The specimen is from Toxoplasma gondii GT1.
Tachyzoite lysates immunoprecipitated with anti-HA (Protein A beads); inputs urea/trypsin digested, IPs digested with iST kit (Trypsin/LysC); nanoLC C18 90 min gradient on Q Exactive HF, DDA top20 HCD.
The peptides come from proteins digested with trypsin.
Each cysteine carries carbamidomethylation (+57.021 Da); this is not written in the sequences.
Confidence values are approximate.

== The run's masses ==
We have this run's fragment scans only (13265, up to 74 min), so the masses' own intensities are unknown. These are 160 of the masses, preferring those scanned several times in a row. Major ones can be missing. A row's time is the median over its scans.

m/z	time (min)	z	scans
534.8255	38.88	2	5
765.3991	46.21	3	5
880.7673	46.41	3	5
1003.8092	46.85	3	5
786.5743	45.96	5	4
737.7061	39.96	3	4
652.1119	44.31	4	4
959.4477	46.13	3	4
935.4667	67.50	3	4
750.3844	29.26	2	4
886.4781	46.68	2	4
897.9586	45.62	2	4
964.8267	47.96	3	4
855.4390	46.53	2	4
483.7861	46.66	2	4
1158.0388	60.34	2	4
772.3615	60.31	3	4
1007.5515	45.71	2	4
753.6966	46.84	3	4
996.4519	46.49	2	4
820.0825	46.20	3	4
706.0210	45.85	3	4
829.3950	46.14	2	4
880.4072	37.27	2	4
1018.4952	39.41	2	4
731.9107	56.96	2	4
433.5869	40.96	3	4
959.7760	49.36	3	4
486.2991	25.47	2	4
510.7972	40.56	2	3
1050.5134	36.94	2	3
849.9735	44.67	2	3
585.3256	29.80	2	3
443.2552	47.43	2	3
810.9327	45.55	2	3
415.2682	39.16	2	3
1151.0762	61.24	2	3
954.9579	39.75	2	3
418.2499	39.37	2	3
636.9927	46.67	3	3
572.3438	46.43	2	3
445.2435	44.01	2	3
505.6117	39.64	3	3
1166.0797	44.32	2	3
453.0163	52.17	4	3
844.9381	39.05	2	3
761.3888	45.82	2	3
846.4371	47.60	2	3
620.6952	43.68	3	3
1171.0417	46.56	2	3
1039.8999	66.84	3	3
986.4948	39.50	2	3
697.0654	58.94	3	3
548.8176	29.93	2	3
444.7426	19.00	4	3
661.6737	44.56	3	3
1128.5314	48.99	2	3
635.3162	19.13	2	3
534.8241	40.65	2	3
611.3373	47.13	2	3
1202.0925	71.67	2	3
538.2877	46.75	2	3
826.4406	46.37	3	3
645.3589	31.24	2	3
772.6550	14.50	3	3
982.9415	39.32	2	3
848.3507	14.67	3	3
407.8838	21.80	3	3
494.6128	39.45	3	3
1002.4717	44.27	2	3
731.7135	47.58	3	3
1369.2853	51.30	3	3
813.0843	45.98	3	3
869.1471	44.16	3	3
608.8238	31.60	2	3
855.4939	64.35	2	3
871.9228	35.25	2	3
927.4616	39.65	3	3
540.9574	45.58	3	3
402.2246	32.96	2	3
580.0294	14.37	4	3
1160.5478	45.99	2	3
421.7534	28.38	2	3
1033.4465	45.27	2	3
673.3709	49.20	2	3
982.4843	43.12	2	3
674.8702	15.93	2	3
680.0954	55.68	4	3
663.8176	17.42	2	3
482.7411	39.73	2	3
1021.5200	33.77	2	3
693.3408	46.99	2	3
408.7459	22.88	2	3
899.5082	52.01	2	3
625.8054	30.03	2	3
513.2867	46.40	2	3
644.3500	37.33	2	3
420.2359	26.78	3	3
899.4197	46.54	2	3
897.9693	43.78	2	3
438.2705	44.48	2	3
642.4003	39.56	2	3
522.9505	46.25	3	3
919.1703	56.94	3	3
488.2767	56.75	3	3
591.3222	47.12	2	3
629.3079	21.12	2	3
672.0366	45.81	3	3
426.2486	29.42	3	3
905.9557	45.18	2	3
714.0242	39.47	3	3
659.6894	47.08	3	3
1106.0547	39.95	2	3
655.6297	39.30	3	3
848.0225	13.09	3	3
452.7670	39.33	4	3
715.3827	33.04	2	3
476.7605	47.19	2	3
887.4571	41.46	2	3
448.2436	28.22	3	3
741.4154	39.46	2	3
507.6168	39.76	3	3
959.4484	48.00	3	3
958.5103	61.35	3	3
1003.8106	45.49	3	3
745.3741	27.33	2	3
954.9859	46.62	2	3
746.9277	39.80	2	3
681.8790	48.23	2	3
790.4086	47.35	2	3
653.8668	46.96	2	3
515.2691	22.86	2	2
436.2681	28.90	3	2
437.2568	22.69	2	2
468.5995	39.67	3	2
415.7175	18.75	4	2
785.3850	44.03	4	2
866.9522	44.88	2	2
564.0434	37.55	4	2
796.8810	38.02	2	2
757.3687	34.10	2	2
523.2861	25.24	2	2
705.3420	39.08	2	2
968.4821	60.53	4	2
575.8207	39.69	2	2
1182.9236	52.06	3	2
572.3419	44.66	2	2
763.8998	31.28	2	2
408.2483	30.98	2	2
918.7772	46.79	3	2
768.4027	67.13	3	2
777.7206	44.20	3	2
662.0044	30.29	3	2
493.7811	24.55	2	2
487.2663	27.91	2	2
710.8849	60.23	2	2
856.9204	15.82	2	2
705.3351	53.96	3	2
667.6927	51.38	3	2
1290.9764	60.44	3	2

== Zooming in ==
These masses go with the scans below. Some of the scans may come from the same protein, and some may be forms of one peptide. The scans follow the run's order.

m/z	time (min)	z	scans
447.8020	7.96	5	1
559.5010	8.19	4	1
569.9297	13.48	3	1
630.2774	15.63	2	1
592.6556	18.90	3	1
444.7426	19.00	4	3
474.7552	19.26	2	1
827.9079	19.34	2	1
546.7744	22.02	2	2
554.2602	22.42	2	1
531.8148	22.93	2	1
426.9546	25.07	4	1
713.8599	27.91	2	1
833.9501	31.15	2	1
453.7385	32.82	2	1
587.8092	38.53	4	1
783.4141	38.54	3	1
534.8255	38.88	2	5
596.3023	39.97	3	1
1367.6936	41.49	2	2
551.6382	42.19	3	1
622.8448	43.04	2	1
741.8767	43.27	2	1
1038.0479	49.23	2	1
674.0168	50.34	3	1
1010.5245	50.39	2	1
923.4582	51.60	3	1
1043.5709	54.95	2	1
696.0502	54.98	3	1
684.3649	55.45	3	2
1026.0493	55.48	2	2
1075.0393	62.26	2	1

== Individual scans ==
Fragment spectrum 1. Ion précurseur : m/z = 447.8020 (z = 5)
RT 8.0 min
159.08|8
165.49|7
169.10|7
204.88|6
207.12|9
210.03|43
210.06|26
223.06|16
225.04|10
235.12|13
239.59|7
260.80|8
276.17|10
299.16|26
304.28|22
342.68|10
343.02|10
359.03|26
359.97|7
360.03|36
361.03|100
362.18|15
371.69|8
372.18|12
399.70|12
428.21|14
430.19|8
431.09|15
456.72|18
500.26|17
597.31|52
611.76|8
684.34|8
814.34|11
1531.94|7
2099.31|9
Assigned peaks:
y2: 276.17
y3^2: 207.12
y4: 500.26
y5: 597.31
y5^2: 299.16
y6: 684.34
y6^2: 342.68
y8^2: 399.70
y9^2: 428.21
y10^2: 456.72
b2: 159.08
b11^2: 611.76
y7-18^2: 362.18
PHH internal: 372.18
Peptide matches:
#1 SAYPHHPTEDSTGGGGSPSHTR [fairly high, 90%]
Source protein: Transmembrane protein (TGGT1_247520, S7V1J0)

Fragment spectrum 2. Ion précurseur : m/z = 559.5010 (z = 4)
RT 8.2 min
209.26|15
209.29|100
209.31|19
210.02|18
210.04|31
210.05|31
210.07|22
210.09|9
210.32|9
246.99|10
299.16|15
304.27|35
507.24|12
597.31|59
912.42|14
Assigned peaks:
y5: 597.31
y5^2: 299.16
y10: 912.42
y11^2: 507.24
Peptide matches:
#1 SAYPHHPTEDSTGGGGSPSHTR [low, 60%]
Source protein: Transmembrane protein (TGGT1_247520, S7V1J0), if the peptide is right

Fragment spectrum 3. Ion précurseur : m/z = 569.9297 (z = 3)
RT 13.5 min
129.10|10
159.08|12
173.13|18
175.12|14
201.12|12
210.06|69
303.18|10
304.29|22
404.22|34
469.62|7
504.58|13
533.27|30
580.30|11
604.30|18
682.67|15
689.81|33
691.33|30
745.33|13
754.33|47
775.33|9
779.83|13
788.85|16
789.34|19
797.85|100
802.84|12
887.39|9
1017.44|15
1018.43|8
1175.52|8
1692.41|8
Assigned peaks:
y1: 175.12
y3: 303.18
y4: 404.22
y5: 533.27
y6: 604.30
y7: 691.33
y13^2: 689.81
y14^2: 754.33
y15^2: 797.85
b2: 201.12
b9: 1017.44
b11: 1175.52
y14-18^2: 745.33
y15-18^2: 788.85
a2: 173.13
SA internal: 159.08
y15-18^2 iso1: 789.34
Peptide matches:
#1 LSESREEGESAETGAR [high, 99%]
Source protein: TLD protein (TGGT1_237280, S7UQ40)

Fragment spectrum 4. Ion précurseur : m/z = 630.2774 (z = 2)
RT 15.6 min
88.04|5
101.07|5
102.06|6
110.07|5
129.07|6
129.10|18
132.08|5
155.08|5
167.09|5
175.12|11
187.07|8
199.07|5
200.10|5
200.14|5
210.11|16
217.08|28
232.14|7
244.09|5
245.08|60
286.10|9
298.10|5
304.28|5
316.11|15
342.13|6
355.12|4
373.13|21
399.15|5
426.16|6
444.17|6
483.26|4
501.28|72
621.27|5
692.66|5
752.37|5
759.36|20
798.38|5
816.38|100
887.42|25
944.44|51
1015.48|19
Assigned peaks:
y1: 175.12
y2: 232.14
y5: 501.28
y7: 759.36
y8: 816.38
y9: 887.42
y10: 944.44
y11: 1015.48
b2: 245.08
b3: 316.11
b4: 373.13
b5: 444.17
y5-18: 483.26
y8-18: 798.38
b3-18: 298.10
b4-18: 355.12
b5-18: 426.16
a1: 88.04
a2: 217.08
p-18^2: 621.27
AG-28 internal: 101.07
AG internal: 129.07
GE internal: 187.07
AGA internal: 200.10
E immonium: 102.06
Peptide matches:
#1 DEAGAGEEPATGR [high, 99%]
Source protein: glycine--tRNA ligase (TGGT1_256990, S7UYX0)

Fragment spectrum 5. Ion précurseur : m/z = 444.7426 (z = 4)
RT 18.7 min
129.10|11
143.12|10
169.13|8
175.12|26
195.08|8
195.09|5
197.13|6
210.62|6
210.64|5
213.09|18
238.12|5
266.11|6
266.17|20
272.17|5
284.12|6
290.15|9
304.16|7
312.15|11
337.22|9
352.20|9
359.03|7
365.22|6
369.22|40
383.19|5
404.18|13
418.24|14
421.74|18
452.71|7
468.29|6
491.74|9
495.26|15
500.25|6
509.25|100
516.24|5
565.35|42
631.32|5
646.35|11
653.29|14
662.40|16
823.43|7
Assigned peaks:
y1: 175.12
y2: 272.17
y3: 369.22
y4: 468.29
y5: 565.35
y6: 662.40
b2: 195.09
b6: 653.29
b8^2: 404.18
b9^2: 452.71
b10^2: 509.25
y3-17: 352.20
b10-18^2: 500.25
PV-28 internal: 169.13
PV internal: 197.13
Peptide matches:
#1 GHHSPHPGPLPPPVPPR [high, 99%]
Source protein: Transmembrane protein (TGGT1_247520, S7V1J0)

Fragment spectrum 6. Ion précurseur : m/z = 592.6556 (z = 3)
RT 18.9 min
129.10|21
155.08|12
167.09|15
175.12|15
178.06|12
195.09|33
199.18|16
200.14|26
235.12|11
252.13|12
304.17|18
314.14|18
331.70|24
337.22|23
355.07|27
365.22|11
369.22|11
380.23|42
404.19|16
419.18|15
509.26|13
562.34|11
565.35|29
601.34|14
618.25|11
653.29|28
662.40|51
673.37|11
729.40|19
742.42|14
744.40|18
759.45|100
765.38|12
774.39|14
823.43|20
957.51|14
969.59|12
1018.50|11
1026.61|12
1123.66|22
Same neutral mass as scan 5, in a different charge state and at about the same time. Recurring here: scan 5's b2, b6, b8^2, b10^2, y1, y3, y5 and y6.
Assigned peaks:
y1: 175.12
y3: 369.22
y5: 565.35
y6: 662.40
y6^2: 331.70
y7: 759.45
y7^2: 380.23
y9: 969.59
y10: 1026.61
y11: 1123.66
y11^2: 562.34
b2: 195.09
b4: 419.18
b6: 653.29
b8^2: 404.19
b10^2: 509.26
y7-17: 742.42
b3-18: 314.14
a2: 167.09
PG internal: 155.08
PH internal: 235.12
PGP internal: 252.13
PGPL internal: 365.22
Peptide matches:
#1 GHHSPHPGPLPPPVPPR [high, 99%]
Source protein: Transmembrane protein (TGGT1_247520, S7V1J0)

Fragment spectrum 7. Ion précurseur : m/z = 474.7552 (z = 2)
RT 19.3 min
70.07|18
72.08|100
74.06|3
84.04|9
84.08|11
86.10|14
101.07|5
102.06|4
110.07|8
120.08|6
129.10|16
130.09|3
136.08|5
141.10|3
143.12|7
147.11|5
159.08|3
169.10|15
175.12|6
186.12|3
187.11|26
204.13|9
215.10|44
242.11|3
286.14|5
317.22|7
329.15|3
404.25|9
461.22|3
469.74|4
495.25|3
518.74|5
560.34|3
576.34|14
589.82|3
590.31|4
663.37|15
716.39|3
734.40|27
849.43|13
Assigned peaks:
y1: 147.11
y2: 204.13
y3: 317.22
y4: 404.25
y6: 576.34
y7: 663.37
y8: 734.40
y9: 849.43
b2: 215.10
b3: 286.14
y1-18: 129.10
y1-17: 130.09
y2-18: 186.12
a2: 187.11
AS internal: 159.08
V immonium: 72.08
T immonium: 74.06
K-17 immonium: 84.08
L/I immonium: 86.10
Peptide matches:
#1 VDASTASIGK [high, 99%]
Source protein: glycine--tRNA ligase (TGGT1_256990, S7UYX0)

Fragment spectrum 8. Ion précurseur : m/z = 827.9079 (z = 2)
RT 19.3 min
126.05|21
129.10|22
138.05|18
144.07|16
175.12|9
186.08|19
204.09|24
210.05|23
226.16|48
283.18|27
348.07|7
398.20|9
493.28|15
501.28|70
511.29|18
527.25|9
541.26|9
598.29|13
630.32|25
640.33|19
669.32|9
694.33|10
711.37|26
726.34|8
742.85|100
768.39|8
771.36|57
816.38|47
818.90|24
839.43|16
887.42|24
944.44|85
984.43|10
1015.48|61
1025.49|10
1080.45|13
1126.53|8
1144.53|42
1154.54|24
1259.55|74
Against scan 4, the neutral mass is about 395.26 Da heavier. Recurring here: that scan's y1, y5, y8, y9, y10 and y11. Shifted by that mass: scan 4's b2 to 640.33 (b6 here), b3 to 711.37 (b7 here), b4 to 768.39 (b8 here), b5 to 839.43 (b9 here).
Assigned peaks:
y1: 175.12
y5: 501.28
y6: 630.32
y8: 816.38
y9: 887.42
y10: 944.44
y11: 1015.48
y12: 1144.53
y13: 1259.55
y14^2: 694.33
y15^2: 742.85
y16^2: 771.36
b5: 511.29
b6: 640.33
b7: 711.37
b8: 768.39
b9: 839.43
b11: 1025.49
b12: 1154.54
b5-18: 493.28
p-18^2: 818.90
PK internal: 226.16
GPK internal: 283.18
GPKD internal: 398.20
PKDEA internal: 541.26
PKDEAG internal: 598.29
Peptide matches:
#1 IGPKDEAGAGEEPATGR [high, 99%]
Source protein: glycine--tRNA ligase (TGGT1_256990, S7UYX0)

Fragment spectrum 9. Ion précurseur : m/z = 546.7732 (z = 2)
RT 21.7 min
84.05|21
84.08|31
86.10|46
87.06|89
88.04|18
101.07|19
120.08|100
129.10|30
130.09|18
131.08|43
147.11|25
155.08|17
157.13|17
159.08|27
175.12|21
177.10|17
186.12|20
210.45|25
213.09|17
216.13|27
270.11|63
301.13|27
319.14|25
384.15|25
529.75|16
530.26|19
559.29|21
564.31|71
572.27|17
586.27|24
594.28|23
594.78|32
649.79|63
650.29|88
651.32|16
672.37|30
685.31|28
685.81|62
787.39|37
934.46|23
Assigned peaks:
y1: 147.11
y5: 559.29
y6: 672.37
y7: 787.39
y8: 934.46
b2: 159.08
y1-18: 129.10
y1-17: 130.09
y2-18: 216.13
a2: 131.08
K-17 immonium: 84.08
L/I immonium: 86.10
D immonium: 88.04
F immonium: 120.08
Peptide matches:
#1 SAFDLTSHSK [high, 99%]
Source protein: glycine--tRNA ligase (TGGT1_256990, S7UYX0)

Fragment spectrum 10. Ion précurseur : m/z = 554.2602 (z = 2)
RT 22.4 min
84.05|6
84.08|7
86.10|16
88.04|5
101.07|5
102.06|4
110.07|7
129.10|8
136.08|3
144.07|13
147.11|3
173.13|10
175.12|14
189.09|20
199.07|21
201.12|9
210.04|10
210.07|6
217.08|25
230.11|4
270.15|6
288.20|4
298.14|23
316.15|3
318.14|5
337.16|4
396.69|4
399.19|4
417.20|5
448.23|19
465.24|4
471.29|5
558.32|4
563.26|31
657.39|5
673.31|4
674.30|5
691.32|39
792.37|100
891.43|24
Assigned peaks:
y1: 175.12
y2: 288.20
y3: 448.23
y4: 563.26
y5: 691.32
y6: 792.37
y6^2: 396.69
y7: 891.43
b2: 217.08
b3: 316.15
b4: 417.20
y5-18: 673.31
y5-17: 674.30
y5-18^2: 337.16
b2-18: 199.07
b3-18: 298.14
b4-18: 399.19
a1: 88.04
a2: 189.09
TV-28 internal: 173.13
TV internal: 201.12
TQ internal: 230.11
Q-17 immonium: 84.05
L/I immonium: 86.10
Q immonium: 101.07
Peptide matches:
#1 DTVTQDCLR [high, 99%]
Source protein: glycine--tRNA ligase (TGGT1_256990, S7UYX0)

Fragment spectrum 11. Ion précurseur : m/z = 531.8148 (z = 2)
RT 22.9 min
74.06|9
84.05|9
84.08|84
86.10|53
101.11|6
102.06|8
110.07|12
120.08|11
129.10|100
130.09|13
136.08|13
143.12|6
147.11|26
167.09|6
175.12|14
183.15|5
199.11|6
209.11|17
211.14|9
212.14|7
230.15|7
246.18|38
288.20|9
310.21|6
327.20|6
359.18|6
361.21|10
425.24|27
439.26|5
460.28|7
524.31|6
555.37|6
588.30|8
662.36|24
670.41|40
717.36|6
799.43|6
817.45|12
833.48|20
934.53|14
Assigned peaks:
y1: 147.11
y2: 246.18
y3: 361.21
y4: 460.28
y6: 670.41
y7: 833.48
y8: 934.53
b2: 230.15
b7: 817.45
y1-18: 129.10
y1-17: 130.09
b2-18: 212.14
b7-18: 799.43
a1: 101.11
PL-28 internal: 183.15
PL internal: 211.14
PLV internal: 310.21
PLVD internal: 425.24
PLVDV internal: 524.31
T immonium: 74.06
K-17 immonium: 84.08
L/I immonium: 86.10
Y immonium: 136.08
Peptide matches:
#1 KTYPLVDVK [high, 99%]
Source protein: glycine--tRNA ligase (TGGT1_256990, S7UYX0)

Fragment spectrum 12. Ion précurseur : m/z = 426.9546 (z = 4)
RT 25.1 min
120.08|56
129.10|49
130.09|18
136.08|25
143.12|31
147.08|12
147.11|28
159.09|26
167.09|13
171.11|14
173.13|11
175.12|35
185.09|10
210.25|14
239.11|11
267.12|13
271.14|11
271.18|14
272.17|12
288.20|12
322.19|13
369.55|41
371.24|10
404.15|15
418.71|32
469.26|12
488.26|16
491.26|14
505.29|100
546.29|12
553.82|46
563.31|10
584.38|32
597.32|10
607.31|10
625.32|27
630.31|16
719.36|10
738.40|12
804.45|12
Assigned peaks:
y1: 147.11
y4: 488.26
y5: 625.32
y6: 738.40
y8^2: 491.26
y1-18: 129.10
y1-17: 130.09
F immonium: 120.08
W immonium: 159.09
Peptide matches:
#1 DTHPSAN(deam)GWIHGFHK [medium, 75%]
#2 DTHPSANGWIHGFHK at M+1 [very low, 10%]
The extra dalton could be deamidation or an isotope peak.
Source protein: Phosphatidylethanolamine-binding protein (TGGT1_290300, S7W4D5), if the peptide is right

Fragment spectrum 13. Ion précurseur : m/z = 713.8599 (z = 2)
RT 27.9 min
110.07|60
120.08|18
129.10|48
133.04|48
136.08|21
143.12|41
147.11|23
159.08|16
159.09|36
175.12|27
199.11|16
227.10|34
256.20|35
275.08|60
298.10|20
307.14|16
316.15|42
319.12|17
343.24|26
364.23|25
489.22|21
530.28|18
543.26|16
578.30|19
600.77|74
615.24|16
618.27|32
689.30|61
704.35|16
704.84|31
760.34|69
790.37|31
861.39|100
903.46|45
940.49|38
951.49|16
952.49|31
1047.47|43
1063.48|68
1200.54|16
Assigned peaks:
y1: 175.12
y4: 530.28
y6: 790.37
y7: 903.46
y8: 1063.48
y9: 1200.54
y9^2: 600.77
b3: 364.23
H immonium: 110.07
F immonium: 120.08
C(cam) immonium: 133.04
Peptide matches:
#1 ILHCIMEHAFR [high, 99%]
Source protein: glycine--tRNA ligase (TGGT1_256990, S7UYX0)

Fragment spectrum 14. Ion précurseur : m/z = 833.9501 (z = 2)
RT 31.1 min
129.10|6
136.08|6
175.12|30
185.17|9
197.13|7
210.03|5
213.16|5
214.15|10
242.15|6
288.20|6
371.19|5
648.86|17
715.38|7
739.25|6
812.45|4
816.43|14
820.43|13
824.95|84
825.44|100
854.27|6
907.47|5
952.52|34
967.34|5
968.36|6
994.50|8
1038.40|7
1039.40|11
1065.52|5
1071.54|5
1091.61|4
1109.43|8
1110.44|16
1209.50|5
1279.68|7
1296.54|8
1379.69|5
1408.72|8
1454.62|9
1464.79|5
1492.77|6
Assigned peaks:
y1: 175.12
y2: 288.20
y7: 952.52
y10^2: 648.86
b2: 242.15
b3: 371.19
b6: 715.38
b11: 1379.69
b12: 1492.77
y8-17: 1091.61
y10-17: 1279.68
y11-17: 1408.72
b9-17: 1071.54
a2: 214.15
a12: 1464.79
p-18^2: 824.95
p-17^2: 825.44
Y immonium: 136.08
Peptide matches:
#1 QLESTRPLYYQLR [fairly high, 90%]
Source protein: glycine--tRNA ligase (TGGT1_256990, S7UYX0)

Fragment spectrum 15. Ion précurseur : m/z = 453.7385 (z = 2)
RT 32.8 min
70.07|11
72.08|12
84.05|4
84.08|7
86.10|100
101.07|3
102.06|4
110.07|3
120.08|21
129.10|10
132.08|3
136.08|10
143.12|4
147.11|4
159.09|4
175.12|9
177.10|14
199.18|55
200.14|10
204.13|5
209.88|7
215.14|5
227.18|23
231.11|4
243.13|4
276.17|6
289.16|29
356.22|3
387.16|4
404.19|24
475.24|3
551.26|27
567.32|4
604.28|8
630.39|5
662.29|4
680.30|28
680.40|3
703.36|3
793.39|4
Assigned peaks:
y1: 175.12
y3: 289.16
y4: 404.19
y5: 551.26
y6: 680.30
y7: 793.39
b2: 227.18
b3: 356.22
y4-17: 387.16
y6-18: 662.29
a2: 199.18
LE-28 internal: 215.14
LE internal: 243.13
E-18 immonium: 84.05
L/I immonium: 86.10
E immonium: 102.06
F immonium: 120.08
Peptide matches:
#1 LLEFN(deam)GGR [high, 99%]
Source protein: glycine--tRNA ligase (TGGT1_256990, S7UYX0)

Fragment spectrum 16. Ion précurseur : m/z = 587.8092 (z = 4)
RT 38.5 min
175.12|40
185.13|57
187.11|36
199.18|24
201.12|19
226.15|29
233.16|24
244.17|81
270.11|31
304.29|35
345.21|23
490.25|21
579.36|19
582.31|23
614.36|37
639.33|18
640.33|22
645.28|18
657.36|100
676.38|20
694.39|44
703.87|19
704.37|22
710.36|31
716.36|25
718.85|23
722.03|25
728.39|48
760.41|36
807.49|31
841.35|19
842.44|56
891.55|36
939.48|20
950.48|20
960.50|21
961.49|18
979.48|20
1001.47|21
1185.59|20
Assigned peaks:
y2: 244.17
y3: 345.21
y7: 657.36
y8: 728.39
y9: 842.44
y10: 979.48
y10^2: 490.25
y12^2: 582.31
y14^2: 703.87
y15^2: 760.41
y21^3: 722.03
b2: 185.13
b11: 1185.59
y2-18: 226.15
y7-18: 639.33
y7-17: 640.33
y10-18: 961.49
y14^2 iso1: 704.37
Peptide matches:
#1 ALGTEEDLIKDIAHNAPSGATPK [fairly high, 90%]
Source protein: Phosphatidylethanolamine-binding protein (TGGT1_290300, S7W4D5)

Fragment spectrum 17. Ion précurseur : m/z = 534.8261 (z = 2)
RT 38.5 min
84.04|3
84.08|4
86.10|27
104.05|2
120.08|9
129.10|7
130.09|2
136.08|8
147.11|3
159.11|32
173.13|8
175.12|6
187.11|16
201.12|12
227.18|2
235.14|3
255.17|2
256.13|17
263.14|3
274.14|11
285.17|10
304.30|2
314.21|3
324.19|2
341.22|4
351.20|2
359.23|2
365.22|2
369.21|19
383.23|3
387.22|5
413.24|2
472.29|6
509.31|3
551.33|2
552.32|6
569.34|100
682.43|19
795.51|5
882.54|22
Assigned peaks:
y1: 175.12
y4: 472.29
y5: 569.34
y5^2: 285.17
y6: 682.43
y7: 795.51
y8: 882.54
b2: 187.11
b3: 274.14
b4: 387.22
y5-18: 551.33
y5-17: 552.32
b3-18: 256.13
b4-18: 369.21
a2: 159.11
a4: 359.23
SL-28 internal: 173.13
SL internal: 201.12
LL internal: 227.18
SLL internal: 314.21
L/I immonium: 86.10
Peptide matches:
#1 SVSLLPPSLR [high, 99%]
Source protein: Transmembrane protein (TGGT1_247520, S7V1J0)

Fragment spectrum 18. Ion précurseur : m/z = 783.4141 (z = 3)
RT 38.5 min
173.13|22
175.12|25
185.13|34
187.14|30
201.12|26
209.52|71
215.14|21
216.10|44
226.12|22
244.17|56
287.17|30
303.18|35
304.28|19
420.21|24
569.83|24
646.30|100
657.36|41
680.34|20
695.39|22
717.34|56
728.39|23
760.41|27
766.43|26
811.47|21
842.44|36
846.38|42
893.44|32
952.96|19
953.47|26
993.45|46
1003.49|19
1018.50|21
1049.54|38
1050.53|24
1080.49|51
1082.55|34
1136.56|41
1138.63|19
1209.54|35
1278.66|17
The same neutral mass as scan 16, at another charge and at about the same time. Recurring here: scan 16's b2, y2, y7, y8, y9 and y15^2.
Assigned peaks:
y2: 244.17
y7: 657.36
y8: 728.39
y9: 842.44
y11: 1050.53
y13: 1278.66
y15^2: 760.41
y21^2: 1082.55
b2: 185.13
SGA internal: 216.10
Peptide matches:
#1 ALGTEEDLIKDIAHNAPSGATPK [fairly high, 90%]
Source protein: Phosphatidylethanolamine-binding protein (TGGT1_290300, S7W4D5)

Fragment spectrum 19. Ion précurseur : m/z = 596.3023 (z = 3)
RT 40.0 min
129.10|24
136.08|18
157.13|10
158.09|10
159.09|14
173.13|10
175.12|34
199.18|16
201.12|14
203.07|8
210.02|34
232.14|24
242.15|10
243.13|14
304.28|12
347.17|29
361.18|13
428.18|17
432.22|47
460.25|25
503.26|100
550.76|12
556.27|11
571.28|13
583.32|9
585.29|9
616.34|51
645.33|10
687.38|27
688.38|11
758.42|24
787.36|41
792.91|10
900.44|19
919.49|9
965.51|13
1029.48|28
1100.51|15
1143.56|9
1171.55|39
Assigned peaks:
y1: 175.12
y2: 232.14
y3: 361.18
y4: 432.22
y5: 503.26
y6: 616.34
y7: 687.38
y8: 758.42
y15^2: 792.91
b2: 203.07
b7: 787.36
b8: 900.44
b9: 1029.48
b10: 1100.51
b10^2: 550.76
b11: 1171.55
y1-17: 158.09
a11: 1143.56
LE internal: 243.13
Peptide matches:
#1 SDADRLEIEAALAAEGR [high, 99%]
Source protein: glycine--tRNA ligase (TGGT1_256990, S7UYX0)

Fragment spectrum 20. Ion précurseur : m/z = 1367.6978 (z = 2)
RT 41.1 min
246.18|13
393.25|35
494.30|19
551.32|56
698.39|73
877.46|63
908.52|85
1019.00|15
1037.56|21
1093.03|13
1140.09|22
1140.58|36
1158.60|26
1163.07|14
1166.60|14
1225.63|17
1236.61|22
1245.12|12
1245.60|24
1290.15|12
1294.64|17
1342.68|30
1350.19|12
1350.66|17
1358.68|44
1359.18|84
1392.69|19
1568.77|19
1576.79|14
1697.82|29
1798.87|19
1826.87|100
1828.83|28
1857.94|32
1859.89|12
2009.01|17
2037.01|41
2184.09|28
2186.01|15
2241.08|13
Assigned peaks:
y2: 246.18
y3: 393.25
y4: 494.30
y5: 551.32
y6: 698.39
y8: 908.52
y9: 1037.56
y10: 1166.60
y12: 1392.69
y14: 1576.79
y17: 1857.94
y21^2: 1140.09
y24^2: 1225.63
b10: 877.46
b13: 1158.60
b15: 1342.68
b17: 1568.77
b18: 1697.82
b19: 1826.87
b21: 2037.01
b21^2: 1019.00
b22: 2184.09
b23: 2241.08
b25^2: 1245.12
b26^2: 1294.64
b13-18: 1140.58
b24-17^2: 1163.07
b25-17^2: 1236.61
a19: 1798.87
a21: 2009.01
p-18^2: 1358.68
p-17^2: 1359.18
Peptide matches:
#1 GVQGGGPPARPPSPSPEEEPIFGTFVK [high, 99%]
Source protein: Transmembrane protein (TGGT1_247520, S7V1J0)

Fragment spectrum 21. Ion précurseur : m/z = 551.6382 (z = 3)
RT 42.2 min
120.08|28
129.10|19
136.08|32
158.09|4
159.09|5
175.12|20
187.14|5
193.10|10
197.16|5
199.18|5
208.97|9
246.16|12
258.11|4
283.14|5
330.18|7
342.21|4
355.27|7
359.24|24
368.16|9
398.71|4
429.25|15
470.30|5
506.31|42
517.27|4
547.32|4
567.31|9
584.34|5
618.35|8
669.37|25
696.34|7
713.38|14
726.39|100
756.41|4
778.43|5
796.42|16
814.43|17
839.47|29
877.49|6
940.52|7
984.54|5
Assigned peaks:
y1: 175.12
y2: 246.16
y3: 359.24
y4: 506.31
y5: 669.37
y6: 726.39
y7: 839.47
y8: 940.52
b3: 355.27
b4: 470.30
b5: 584.34
b6: 713.38
b7: 814.43
b9: 984.54
y1-17: 158.09
y3-17: 342.21
b5-17: 567.31
b7-18: 796.42
b7-18^2: 398.71
GYF internal: 368.16
F immonium: 120.08
Y immonium: 136.08
Peptide matches:
#1 KIIDNETLGYFLAR [high, 99%]
Source protein: glycine--tRNA ligase (TGGT1_256990, S7UYX0)

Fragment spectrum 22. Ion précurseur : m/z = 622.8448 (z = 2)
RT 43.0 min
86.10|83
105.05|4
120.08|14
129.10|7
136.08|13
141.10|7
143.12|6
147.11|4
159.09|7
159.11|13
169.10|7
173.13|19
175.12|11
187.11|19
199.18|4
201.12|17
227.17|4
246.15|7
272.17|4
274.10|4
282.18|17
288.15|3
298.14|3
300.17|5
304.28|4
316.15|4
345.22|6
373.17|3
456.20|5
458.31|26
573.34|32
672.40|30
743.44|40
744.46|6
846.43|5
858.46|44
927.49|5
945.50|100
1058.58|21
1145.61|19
Assigned peaks:
y1: 175.12
y2: 246.15
y3: 345.22
y4: 458.31
y5: 573.34
y6: 672.40
y7: 743.44
y8: 858.46
y9: 945.50
y10: 1058.58
y11: 1145.61
b2: 187.11
y9-18: 927.49
b2-18: 169.10
b3-18: 282.18
a2: 159.11
SL-28 internal: 173.13
SL internal: 201.12
SDA internal: 274.10
SLS internal: 288.15
LSD-18 internal: 298.14
LSD internal: 316.15
SDAV internal: 373.17
L/I immonium: 86.10
Peptide matches:
#1 VSLSDAVDLVAR [high, 99%]
Source protein: glycine--tRNA ligase (TGGT1_256990, S7UYX0)

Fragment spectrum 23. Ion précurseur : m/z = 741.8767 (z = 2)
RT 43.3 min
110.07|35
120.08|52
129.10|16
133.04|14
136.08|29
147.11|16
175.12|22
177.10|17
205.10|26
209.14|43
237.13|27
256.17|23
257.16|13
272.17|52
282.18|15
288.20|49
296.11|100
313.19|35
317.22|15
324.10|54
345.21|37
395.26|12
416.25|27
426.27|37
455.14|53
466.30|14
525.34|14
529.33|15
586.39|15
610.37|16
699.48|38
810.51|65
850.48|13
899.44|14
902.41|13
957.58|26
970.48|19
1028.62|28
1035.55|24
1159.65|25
Assigned peaks:
y1: 147.11
y3: 345.21
y4: 416.25
y5: 529.33
y8: 810.51
y9: 957.58
y10: 1028.62
y11: 1159.65
b2: 324.10
b3: 455.14
y1-18: 129.10
a1: 133.04
a2: 296.11
PAI internal: 282.18
PAII internal: 395.26
PAIIA internal: 466.30
F immonium: 120.08
Y immonium: 136.08
Peptide matches:
#1 CYMAFPAIIAPTK [high, 99%]
Source protein: glycine--tRNA ligase (TGGT1_256990, S7UYX0)

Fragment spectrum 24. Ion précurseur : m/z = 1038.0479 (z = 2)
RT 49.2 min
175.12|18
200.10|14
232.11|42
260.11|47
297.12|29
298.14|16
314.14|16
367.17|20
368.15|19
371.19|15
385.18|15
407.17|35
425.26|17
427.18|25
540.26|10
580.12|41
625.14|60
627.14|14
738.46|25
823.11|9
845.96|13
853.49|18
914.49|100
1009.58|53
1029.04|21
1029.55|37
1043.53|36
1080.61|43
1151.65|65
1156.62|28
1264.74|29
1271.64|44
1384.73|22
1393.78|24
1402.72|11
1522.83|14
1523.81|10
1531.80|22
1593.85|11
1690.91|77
Assigned peaks:
y1: 175.12
y3: 425.26
y6: 738.46
y7: 853.49
y9: 1009.58
y10: 1080.61
y11: 1151.65
y12: 1264.74
y13: 1393.78
y14: 1522.83
y15: 1593.85
y16: 1690.91
y16^2: 845.96
b2: 200.10
b3: 314.14
b4: 385.18
b3-17: 297.12
b4-18: 367.17
b4-17: 368.15
p-18^2: 1029.04
PAE internal: 298.14
PAEE internal: 427.18
Peptide matches:
#1 QANAPAEEIAAGVDTLVHLR [high, 99%]
Source protein: glycine--tRNA ligase (TGGT1_256990, S7UYX0)

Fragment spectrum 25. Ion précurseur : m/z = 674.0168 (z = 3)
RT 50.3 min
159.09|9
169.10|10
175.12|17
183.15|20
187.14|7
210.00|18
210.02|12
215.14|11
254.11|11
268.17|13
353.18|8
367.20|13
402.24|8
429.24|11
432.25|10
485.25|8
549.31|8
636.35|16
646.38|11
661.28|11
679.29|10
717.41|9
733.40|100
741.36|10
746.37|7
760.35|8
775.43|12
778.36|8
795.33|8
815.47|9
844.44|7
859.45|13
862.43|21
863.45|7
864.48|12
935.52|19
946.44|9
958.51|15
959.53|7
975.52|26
Assigned peaks:
y1: 175.12
y4: 402.24
y5: 549.31
y6: 636.35
y7: 733.40
y7^2: 367.20
y8: 862.43
y9: 975.52
b6: 679.29
b7: 778.36
b9: 946.44
y8-18: 844.44
y9-17: 958.51
b2-18: 169.10
b6-18: 661.28
b7-18: 760.35
VPA internal: 268.17
Peptide matches:
#1 VSEESFVPAVIEPSFGIGR [high, 99%]
Source protein: glycine--tRNA ligase (TGGT1_256990, S7UYX0)

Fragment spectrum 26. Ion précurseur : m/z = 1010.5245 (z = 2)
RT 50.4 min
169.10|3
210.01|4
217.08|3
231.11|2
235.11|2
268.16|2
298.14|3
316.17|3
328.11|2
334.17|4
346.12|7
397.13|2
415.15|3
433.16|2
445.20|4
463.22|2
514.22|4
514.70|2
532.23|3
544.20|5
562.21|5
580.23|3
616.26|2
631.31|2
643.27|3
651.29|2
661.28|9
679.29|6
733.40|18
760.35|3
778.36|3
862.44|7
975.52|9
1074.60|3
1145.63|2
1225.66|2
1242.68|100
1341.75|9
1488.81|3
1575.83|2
Same neutral mass as scan 25, in a different charge state and at about the same time. The peaks in common include that scan's b6, b7, y7, y8 and y9.
Assigned peaks:
y7: 733.40
y8: 862.44
y9: 975.52
y10: 1074.60
y11: 1145.63
y12: 1242.68
y13: 1341.75
y14: 1488.81
y15: 1575.83
b6: 679.29
b7: 778.36
y12-17: 1225.66
b2-18: 169.10
b3-18: 298.14
b6-18: 661.28
b7-18: 760.35
a6: 651.29
SE internal: 217.08
SF internal: 235.11
VPA internal: 268.16
SFV-18 internal: 316.17
SEE-18 internal: 328.11
SFV internal: 334.17
SEE internal: 346.12
ESFV internal: 463.22
Peptide matches:
#1 VSEESFVPAVIEPSFGIGR [high, 99%]
Source protein: glycine--tRNA ligase (TGGT1_256990, S7UYX0)

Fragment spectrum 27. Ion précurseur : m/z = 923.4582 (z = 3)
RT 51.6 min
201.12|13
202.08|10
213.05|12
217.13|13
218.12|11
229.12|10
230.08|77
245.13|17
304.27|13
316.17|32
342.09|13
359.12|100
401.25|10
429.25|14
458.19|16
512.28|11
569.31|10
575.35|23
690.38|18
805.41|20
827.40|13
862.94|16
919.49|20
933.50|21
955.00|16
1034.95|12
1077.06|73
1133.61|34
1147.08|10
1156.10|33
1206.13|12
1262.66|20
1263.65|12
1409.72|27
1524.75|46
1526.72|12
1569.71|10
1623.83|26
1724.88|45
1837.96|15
Assigned peaks:
y5: 575.35
y6: 690.38
y7: 805.41
y8: 933.50
y10: 1133.61
y11: 1262.66
y12: 1409.72
y13: 1524.75
y14: 1623.83
y15: 1724.88
y15^2: 862.94
y16: 1837.96
y16^2: 919.49
y17^2: 955.00
y19^2: 1077.06
y21^2: 1156.10
b2: 230.08
b3: 359.12
b4: 458.19
y21-18^2: 1147.08
b2-17: 213.05
b3-17: 342.09
a2: 202.08
TV internal: 201.12
PF-28 internal: 217.13
EV internal: 229.12
PF internal: 245.13
PFA internal: 316.17
PFAI internal: 429.25
Peptide matches:
#1 NDEVGTPFAITVDFESLKDDTVTVR [high, 99%]
Source protein: glycine--tRNA ligase (TGGT1_256990, S7UYX0)

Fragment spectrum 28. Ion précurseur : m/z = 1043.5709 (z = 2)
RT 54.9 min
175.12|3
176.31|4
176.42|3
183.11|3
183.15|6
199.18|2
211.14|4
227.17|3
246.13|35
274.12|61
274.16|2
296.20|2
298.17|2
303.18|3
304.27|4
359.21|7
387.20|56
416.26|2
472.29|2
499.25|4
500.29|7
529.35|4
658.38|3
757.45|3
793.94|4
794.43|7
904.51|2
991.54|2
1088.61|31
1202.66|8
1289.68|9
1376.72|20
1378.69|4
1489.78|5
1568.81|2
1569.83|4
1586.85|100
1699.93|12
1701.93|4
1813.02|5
Assigned peaks:
y1: 175.12
y2: 303.18
y3: 416.26
y4: 529.35
y5: 658.38
y6: 757.45
y7: 904.51
y8: 991.54
y9: 1088.61
y10: 1202.66
y11: 1289.68
y12: 1376.72
y13: 1489.78
y14: 1586.85
y14^2: 793.94
y15: 1699.93
y16: 1813.02
b2: 274.12
b3: 387.20
b4: 500.29
y14-17: 1569.83
a2: 246.13
a3: 359.21
a4: 472.29
LP-28 internal: 183.15
II-28 internal: 199.18
LP internal: 211.14
II internal: 227.17
PIS internal: 298.17
PISSN internal: 499.25
Peptide matches:
#1 CIILPISSNPSFVELLQR [high, 99%]
Source protein: glycine--tRNA ligase (TGGT1_256990, S7UYX0)

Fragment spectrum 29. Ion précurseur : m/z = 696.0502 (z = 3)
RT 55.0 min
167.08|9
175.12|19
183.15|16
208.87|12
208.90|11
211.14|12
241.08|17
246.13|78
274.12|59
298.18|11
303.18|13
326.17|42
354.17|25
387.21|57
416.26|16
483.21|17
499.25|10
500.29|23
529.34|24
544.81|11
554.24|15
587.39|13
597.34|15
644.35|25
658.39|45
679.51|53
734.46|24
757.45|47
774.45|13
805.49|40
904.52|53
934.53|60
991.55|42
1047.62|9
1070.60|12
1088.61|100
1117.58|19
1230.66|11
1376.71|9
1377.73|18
The same neutral mass as scan 28, at another charge and at about the same time. Shared peaks include that scan's y3, y4, y5, y6, y7, y8, y9 and y12.
Assigned peaks:
y1: 175.12
y2: 303.18
y3: 416.26
y4: 529.34
y5: 658.39
y6: 757.45
y7: 904.52
y8: 991.55
y9: 1088.61
y9^2: 544.81
y12: 1376.71
b2: 274.12
b3: 387.21
b4: 500.29
b5: 597.34
y9-18: 1070.60
a2: 246.13
LP-28 internal: 183.15
LP internal: 211.14
PIS internal: 298.18
PISSN internal: 499.25
Peptide matches:
#1 CIILPISSNPSFVELLQR [high, 99%]
Source protein: glycine--tRNA ligase (TGGT1_256990, S7UYX0)

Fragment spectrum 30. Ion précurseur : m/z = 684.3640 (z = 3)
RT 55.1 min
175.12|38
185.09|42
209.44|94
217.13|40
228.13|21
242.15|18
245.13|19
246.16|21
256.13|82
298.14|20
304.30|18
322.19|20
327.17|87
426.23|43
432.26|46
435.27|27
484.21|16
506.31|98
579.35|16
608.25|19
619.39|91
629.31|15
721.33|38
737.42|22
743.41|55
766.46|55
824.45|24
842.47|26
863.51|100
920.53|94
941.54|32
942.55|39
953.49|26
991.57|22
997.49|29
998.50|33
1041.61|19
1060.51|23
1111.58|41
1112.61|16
Assigned peaks:
y1: 175.12
y2: 322.19
y3: 435.27
y4: 506.31
y5: 619.39
y6: 766.46
y7: 863.51
y7^2: 432.26
y8: 920.53
y9: 991.57
b11: 1060.51
b6-18: 579.35
a3: 242.15
PF-28 internal: 217.13
PF internal: 245.13
Peptide matches:
#1 APTLTLSSSSDAGPFLAIFR [fairly high, 90%]
Source protein: Phosphatidylethanolamine-binding protein (TGGT1_290300, S7W4D5)

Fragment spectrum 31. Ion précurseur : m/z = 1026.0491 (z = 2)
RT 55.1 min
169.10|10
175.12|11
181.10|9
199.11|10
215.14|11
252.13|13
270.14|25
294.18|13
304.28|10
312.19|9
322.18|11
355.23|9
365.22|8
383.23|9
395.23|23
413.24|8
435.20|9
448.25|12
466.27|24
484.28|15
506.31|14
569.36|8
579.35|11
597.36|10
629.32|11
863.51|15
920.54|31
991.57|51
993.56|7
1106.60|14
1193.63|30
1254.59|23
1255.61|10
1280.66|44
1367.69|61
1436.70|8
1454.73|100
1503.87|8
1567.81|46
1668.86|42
Same neutral mass as scan 30, at another charge and at about the same time. Shared peaks include that scan's y1, y2, y4, y7, y8 and y9.
Assigned peaks:
y1: 175.12
y2: 322.18
y4: 506.31
y7: 863.51
y8: 920.54
y9: 991.57
y10: 1106.60
y11: 1193.63
y12: 1280.66
y13: 1367.69
y14: 1454.73
y15: 1567.81
y16: 1668.86
b2: 169.10
b3: 270.14
b4: 383.23
b5: 484.28
b6: 597.36
b3-18: 252.13
b4-18: 365.22
b5-18: 466.27
b6-18: 579.35
a4: 355.23
a6: 569.36
PT-18 internal: 181.10
PT internal: 199.11
TL internal: 215.14
PTL-18 internal: 294.18
PTL internal: 312.19
PTLT internal: 413.24
Peptide matches:
#1 APTLTLSSSSDAGPFLAIFR [high, 99%]
Source protein: Phosphatidylethanolamine-binding protein (TGGT1_290300, S7W4D5)

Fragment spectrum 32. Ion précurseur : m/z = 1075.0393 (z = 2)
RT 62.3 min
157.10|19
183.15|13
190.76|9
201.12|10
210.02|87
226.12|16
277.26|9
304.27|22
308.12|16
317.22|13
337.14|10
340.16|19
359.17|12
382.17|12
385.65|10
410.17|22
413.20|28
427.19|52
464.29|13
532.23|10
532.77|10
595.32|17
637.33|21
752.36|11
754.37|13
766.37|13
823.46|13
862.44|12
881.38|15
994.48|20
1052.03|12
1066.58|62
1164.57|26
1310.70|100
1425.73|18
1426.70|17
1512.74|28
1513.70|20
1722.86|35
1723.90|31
Assigned peaks:
y3: 317.22
y4: 464.29
y5: 595.32
y9: 1066.58
y11: 1310.70
y12: 1425.73
y13: 1512.74
y15: 1722.86
b5: 427.19
b7: 637.33
b5-17: 410.17
a2: 157.10
LS internal: 201.12
PAG internal: 226.12
PAGN internal: 340.16
PFN internal: 359.17
PLSD internal: 413.20
Peptide matches:
#1 SPAGNPLSDPFPFNLMFGLK [fairly high, 90%]
Source protein: glycine--tRNA ligase (TGGT1_256990, S7UYX0)

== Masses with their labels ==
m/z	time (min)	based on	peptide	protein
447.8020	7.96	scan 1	SAYPHHPTEDSTGGGGSPSHTR	Transmembrane protein (S7V1J0)
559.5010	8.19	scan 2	SAYPHHPTEDSTGGGGSPSHTR (uncertain)	Transmembrane protein (S7V1J0), if the peptide is right
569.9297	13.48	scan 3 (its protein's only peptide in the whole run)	LSESREEGESAETGAR	TLD protein (S7UQ40) (rests on one peptide)
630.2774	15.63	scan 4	DEAGAGEEPATGR	glycine--tRNA ligase (S7UYX0)
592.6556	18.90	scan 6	GHHSPHPGPLPPPVPPR	Transmembrane protein (S7V1J0)
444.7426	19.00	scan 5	GHHSPHPGPLPPPVPPR	Transmembrane protein (S7V1J0)
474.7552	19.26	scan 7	VDASTASIGK	glycine--tRNA ligase (S7UYX0)
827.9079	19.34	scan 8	IGPKDEAGAGEEPATGR	glycine--tRNA ligase (S7UYX0)
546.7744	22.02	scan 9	SAFDLTSHSK	glycine--tRNA ligase (S7UYX0)
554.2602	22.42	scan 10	DTVTQDCLR	glycine--tRNA ligase (S7UYX0)
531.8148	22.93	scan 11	KTYPLVDVK	glycine--tRNA ligase (S7UYX0)
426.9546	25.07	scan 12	DTHPSAN(deam)GWIHGFHK (uncertain)	Phosphatidylethanolamine-binding protein (S7W4D5), if the peptide is right
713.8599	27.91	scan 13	ILHCIMEHAFR	glycine--tRNA ligase (S7UYX0)
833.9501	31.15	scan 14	QLESTRPLYYQLR	glycine--tRNA ligase (S7UYX0)
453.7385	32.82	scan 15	LLEFN(deam)GGR	glycine--tRNA ligase (S7UYX0)
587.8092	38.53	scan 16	ALGTEEDLIKDIAHNAPSGATPK	Phosphatidylethanolamine-binding protein (S7W4D5)
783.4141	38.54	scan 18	ALGTEEDLIKDIAHNAPSGATPK	Phosphatidylethanolamine-binding protein (S7W4D5)
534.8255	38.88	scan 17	SVSLLPPSLR	Transmembrane protein (S7V1J0)
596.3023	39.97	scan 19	SDADRLEIEAALAAEGR	glycine--tRNA ligase (S7UYX0)
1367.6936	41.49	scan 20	GVQGGGPPARPPSPSPEEEPIFGTFVK	Transmembrane protein (S7V1J0)
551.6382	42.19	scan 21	KIIDNETLGYFLAR	glycine--tRNA ligase (S7UYX0)
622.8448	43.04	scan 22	VSLSDAVDLVAR	glycine--tRNA ligase (S7UYX0)
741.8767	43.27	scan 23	CYMAFPAIIAPTK	glycine--tRNA ligase (S7UYX0)
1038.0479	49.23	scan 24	QANAPAEEIAAGVDTLVHLR	glycine--tRNA ligase (S7UYX0)
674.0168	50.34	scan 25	VSEESFVPAVIEPSFGIGR	glycine--tRNA ligase (S7UYX0)
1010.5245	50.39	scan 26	VSEESFVPAVIEPSFGIGR	glycine--tRNA ligase (S7UYX0)
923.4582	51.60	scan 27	NDEVGTPFAITVDFESLKDDTVTVR	glycine--tRNA ligase (S7UYX0)
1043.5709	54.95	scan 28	CIILPISSNPSFVELLQR	glycine--tRNA ligase (S7UYX0)
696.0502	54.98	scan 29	CIILPISSNPSFVELLQR	glycine--tRNA ligase (S7UYX0)
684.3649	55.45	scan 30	APTLTLSSSSDAGPFLAIFR	Phosphatidylethanolamine-binding protein (S7W4D5)
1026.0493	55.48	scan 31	APTLTLSSSSDAGPFLAIFR	Phosphatidylethanolamine-binding protein (S7W4D5)
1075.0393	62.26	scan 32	SPAGNPLSDPFPFNLMFGLK	glycine--tRNA ligase (S7UYX0)

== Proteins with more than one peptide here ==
- Scans 1, 5, 6, 17 and 20: 4 peptides of Transmembrane protein (TGGT1_247520, S7V1J0). These scans cover residues 64-90, 109-125 and 218-249 of its 256 residues. Scan 2 may belong here too.
- Scans 4, 7, 8, 9, 10, 11, 13, 14, 15, 19, 21, 22, 23, 24, 25, 26, 27, 28, 29 and 32: 18 peptides of glycine--tRNA ligase (TGGT1_256990, S7UYX0). These scans cover residues 96-115, 124-136, 220-228, 281-317, 349-356, 438-451, 504-513, 562-578, 605-634, 645-675, 689-698, 703-727, 737-748 and 761-769 of its 771 residues.
- Scans 16, 18, 30 and 31: 2 peptides of Phosphatidylethanolamine-binding protein (TGGT1_290300, S7W4D5). These scans cover residues 233-252 and 325-347 of its 365 residues. Scan 12 may belong here too.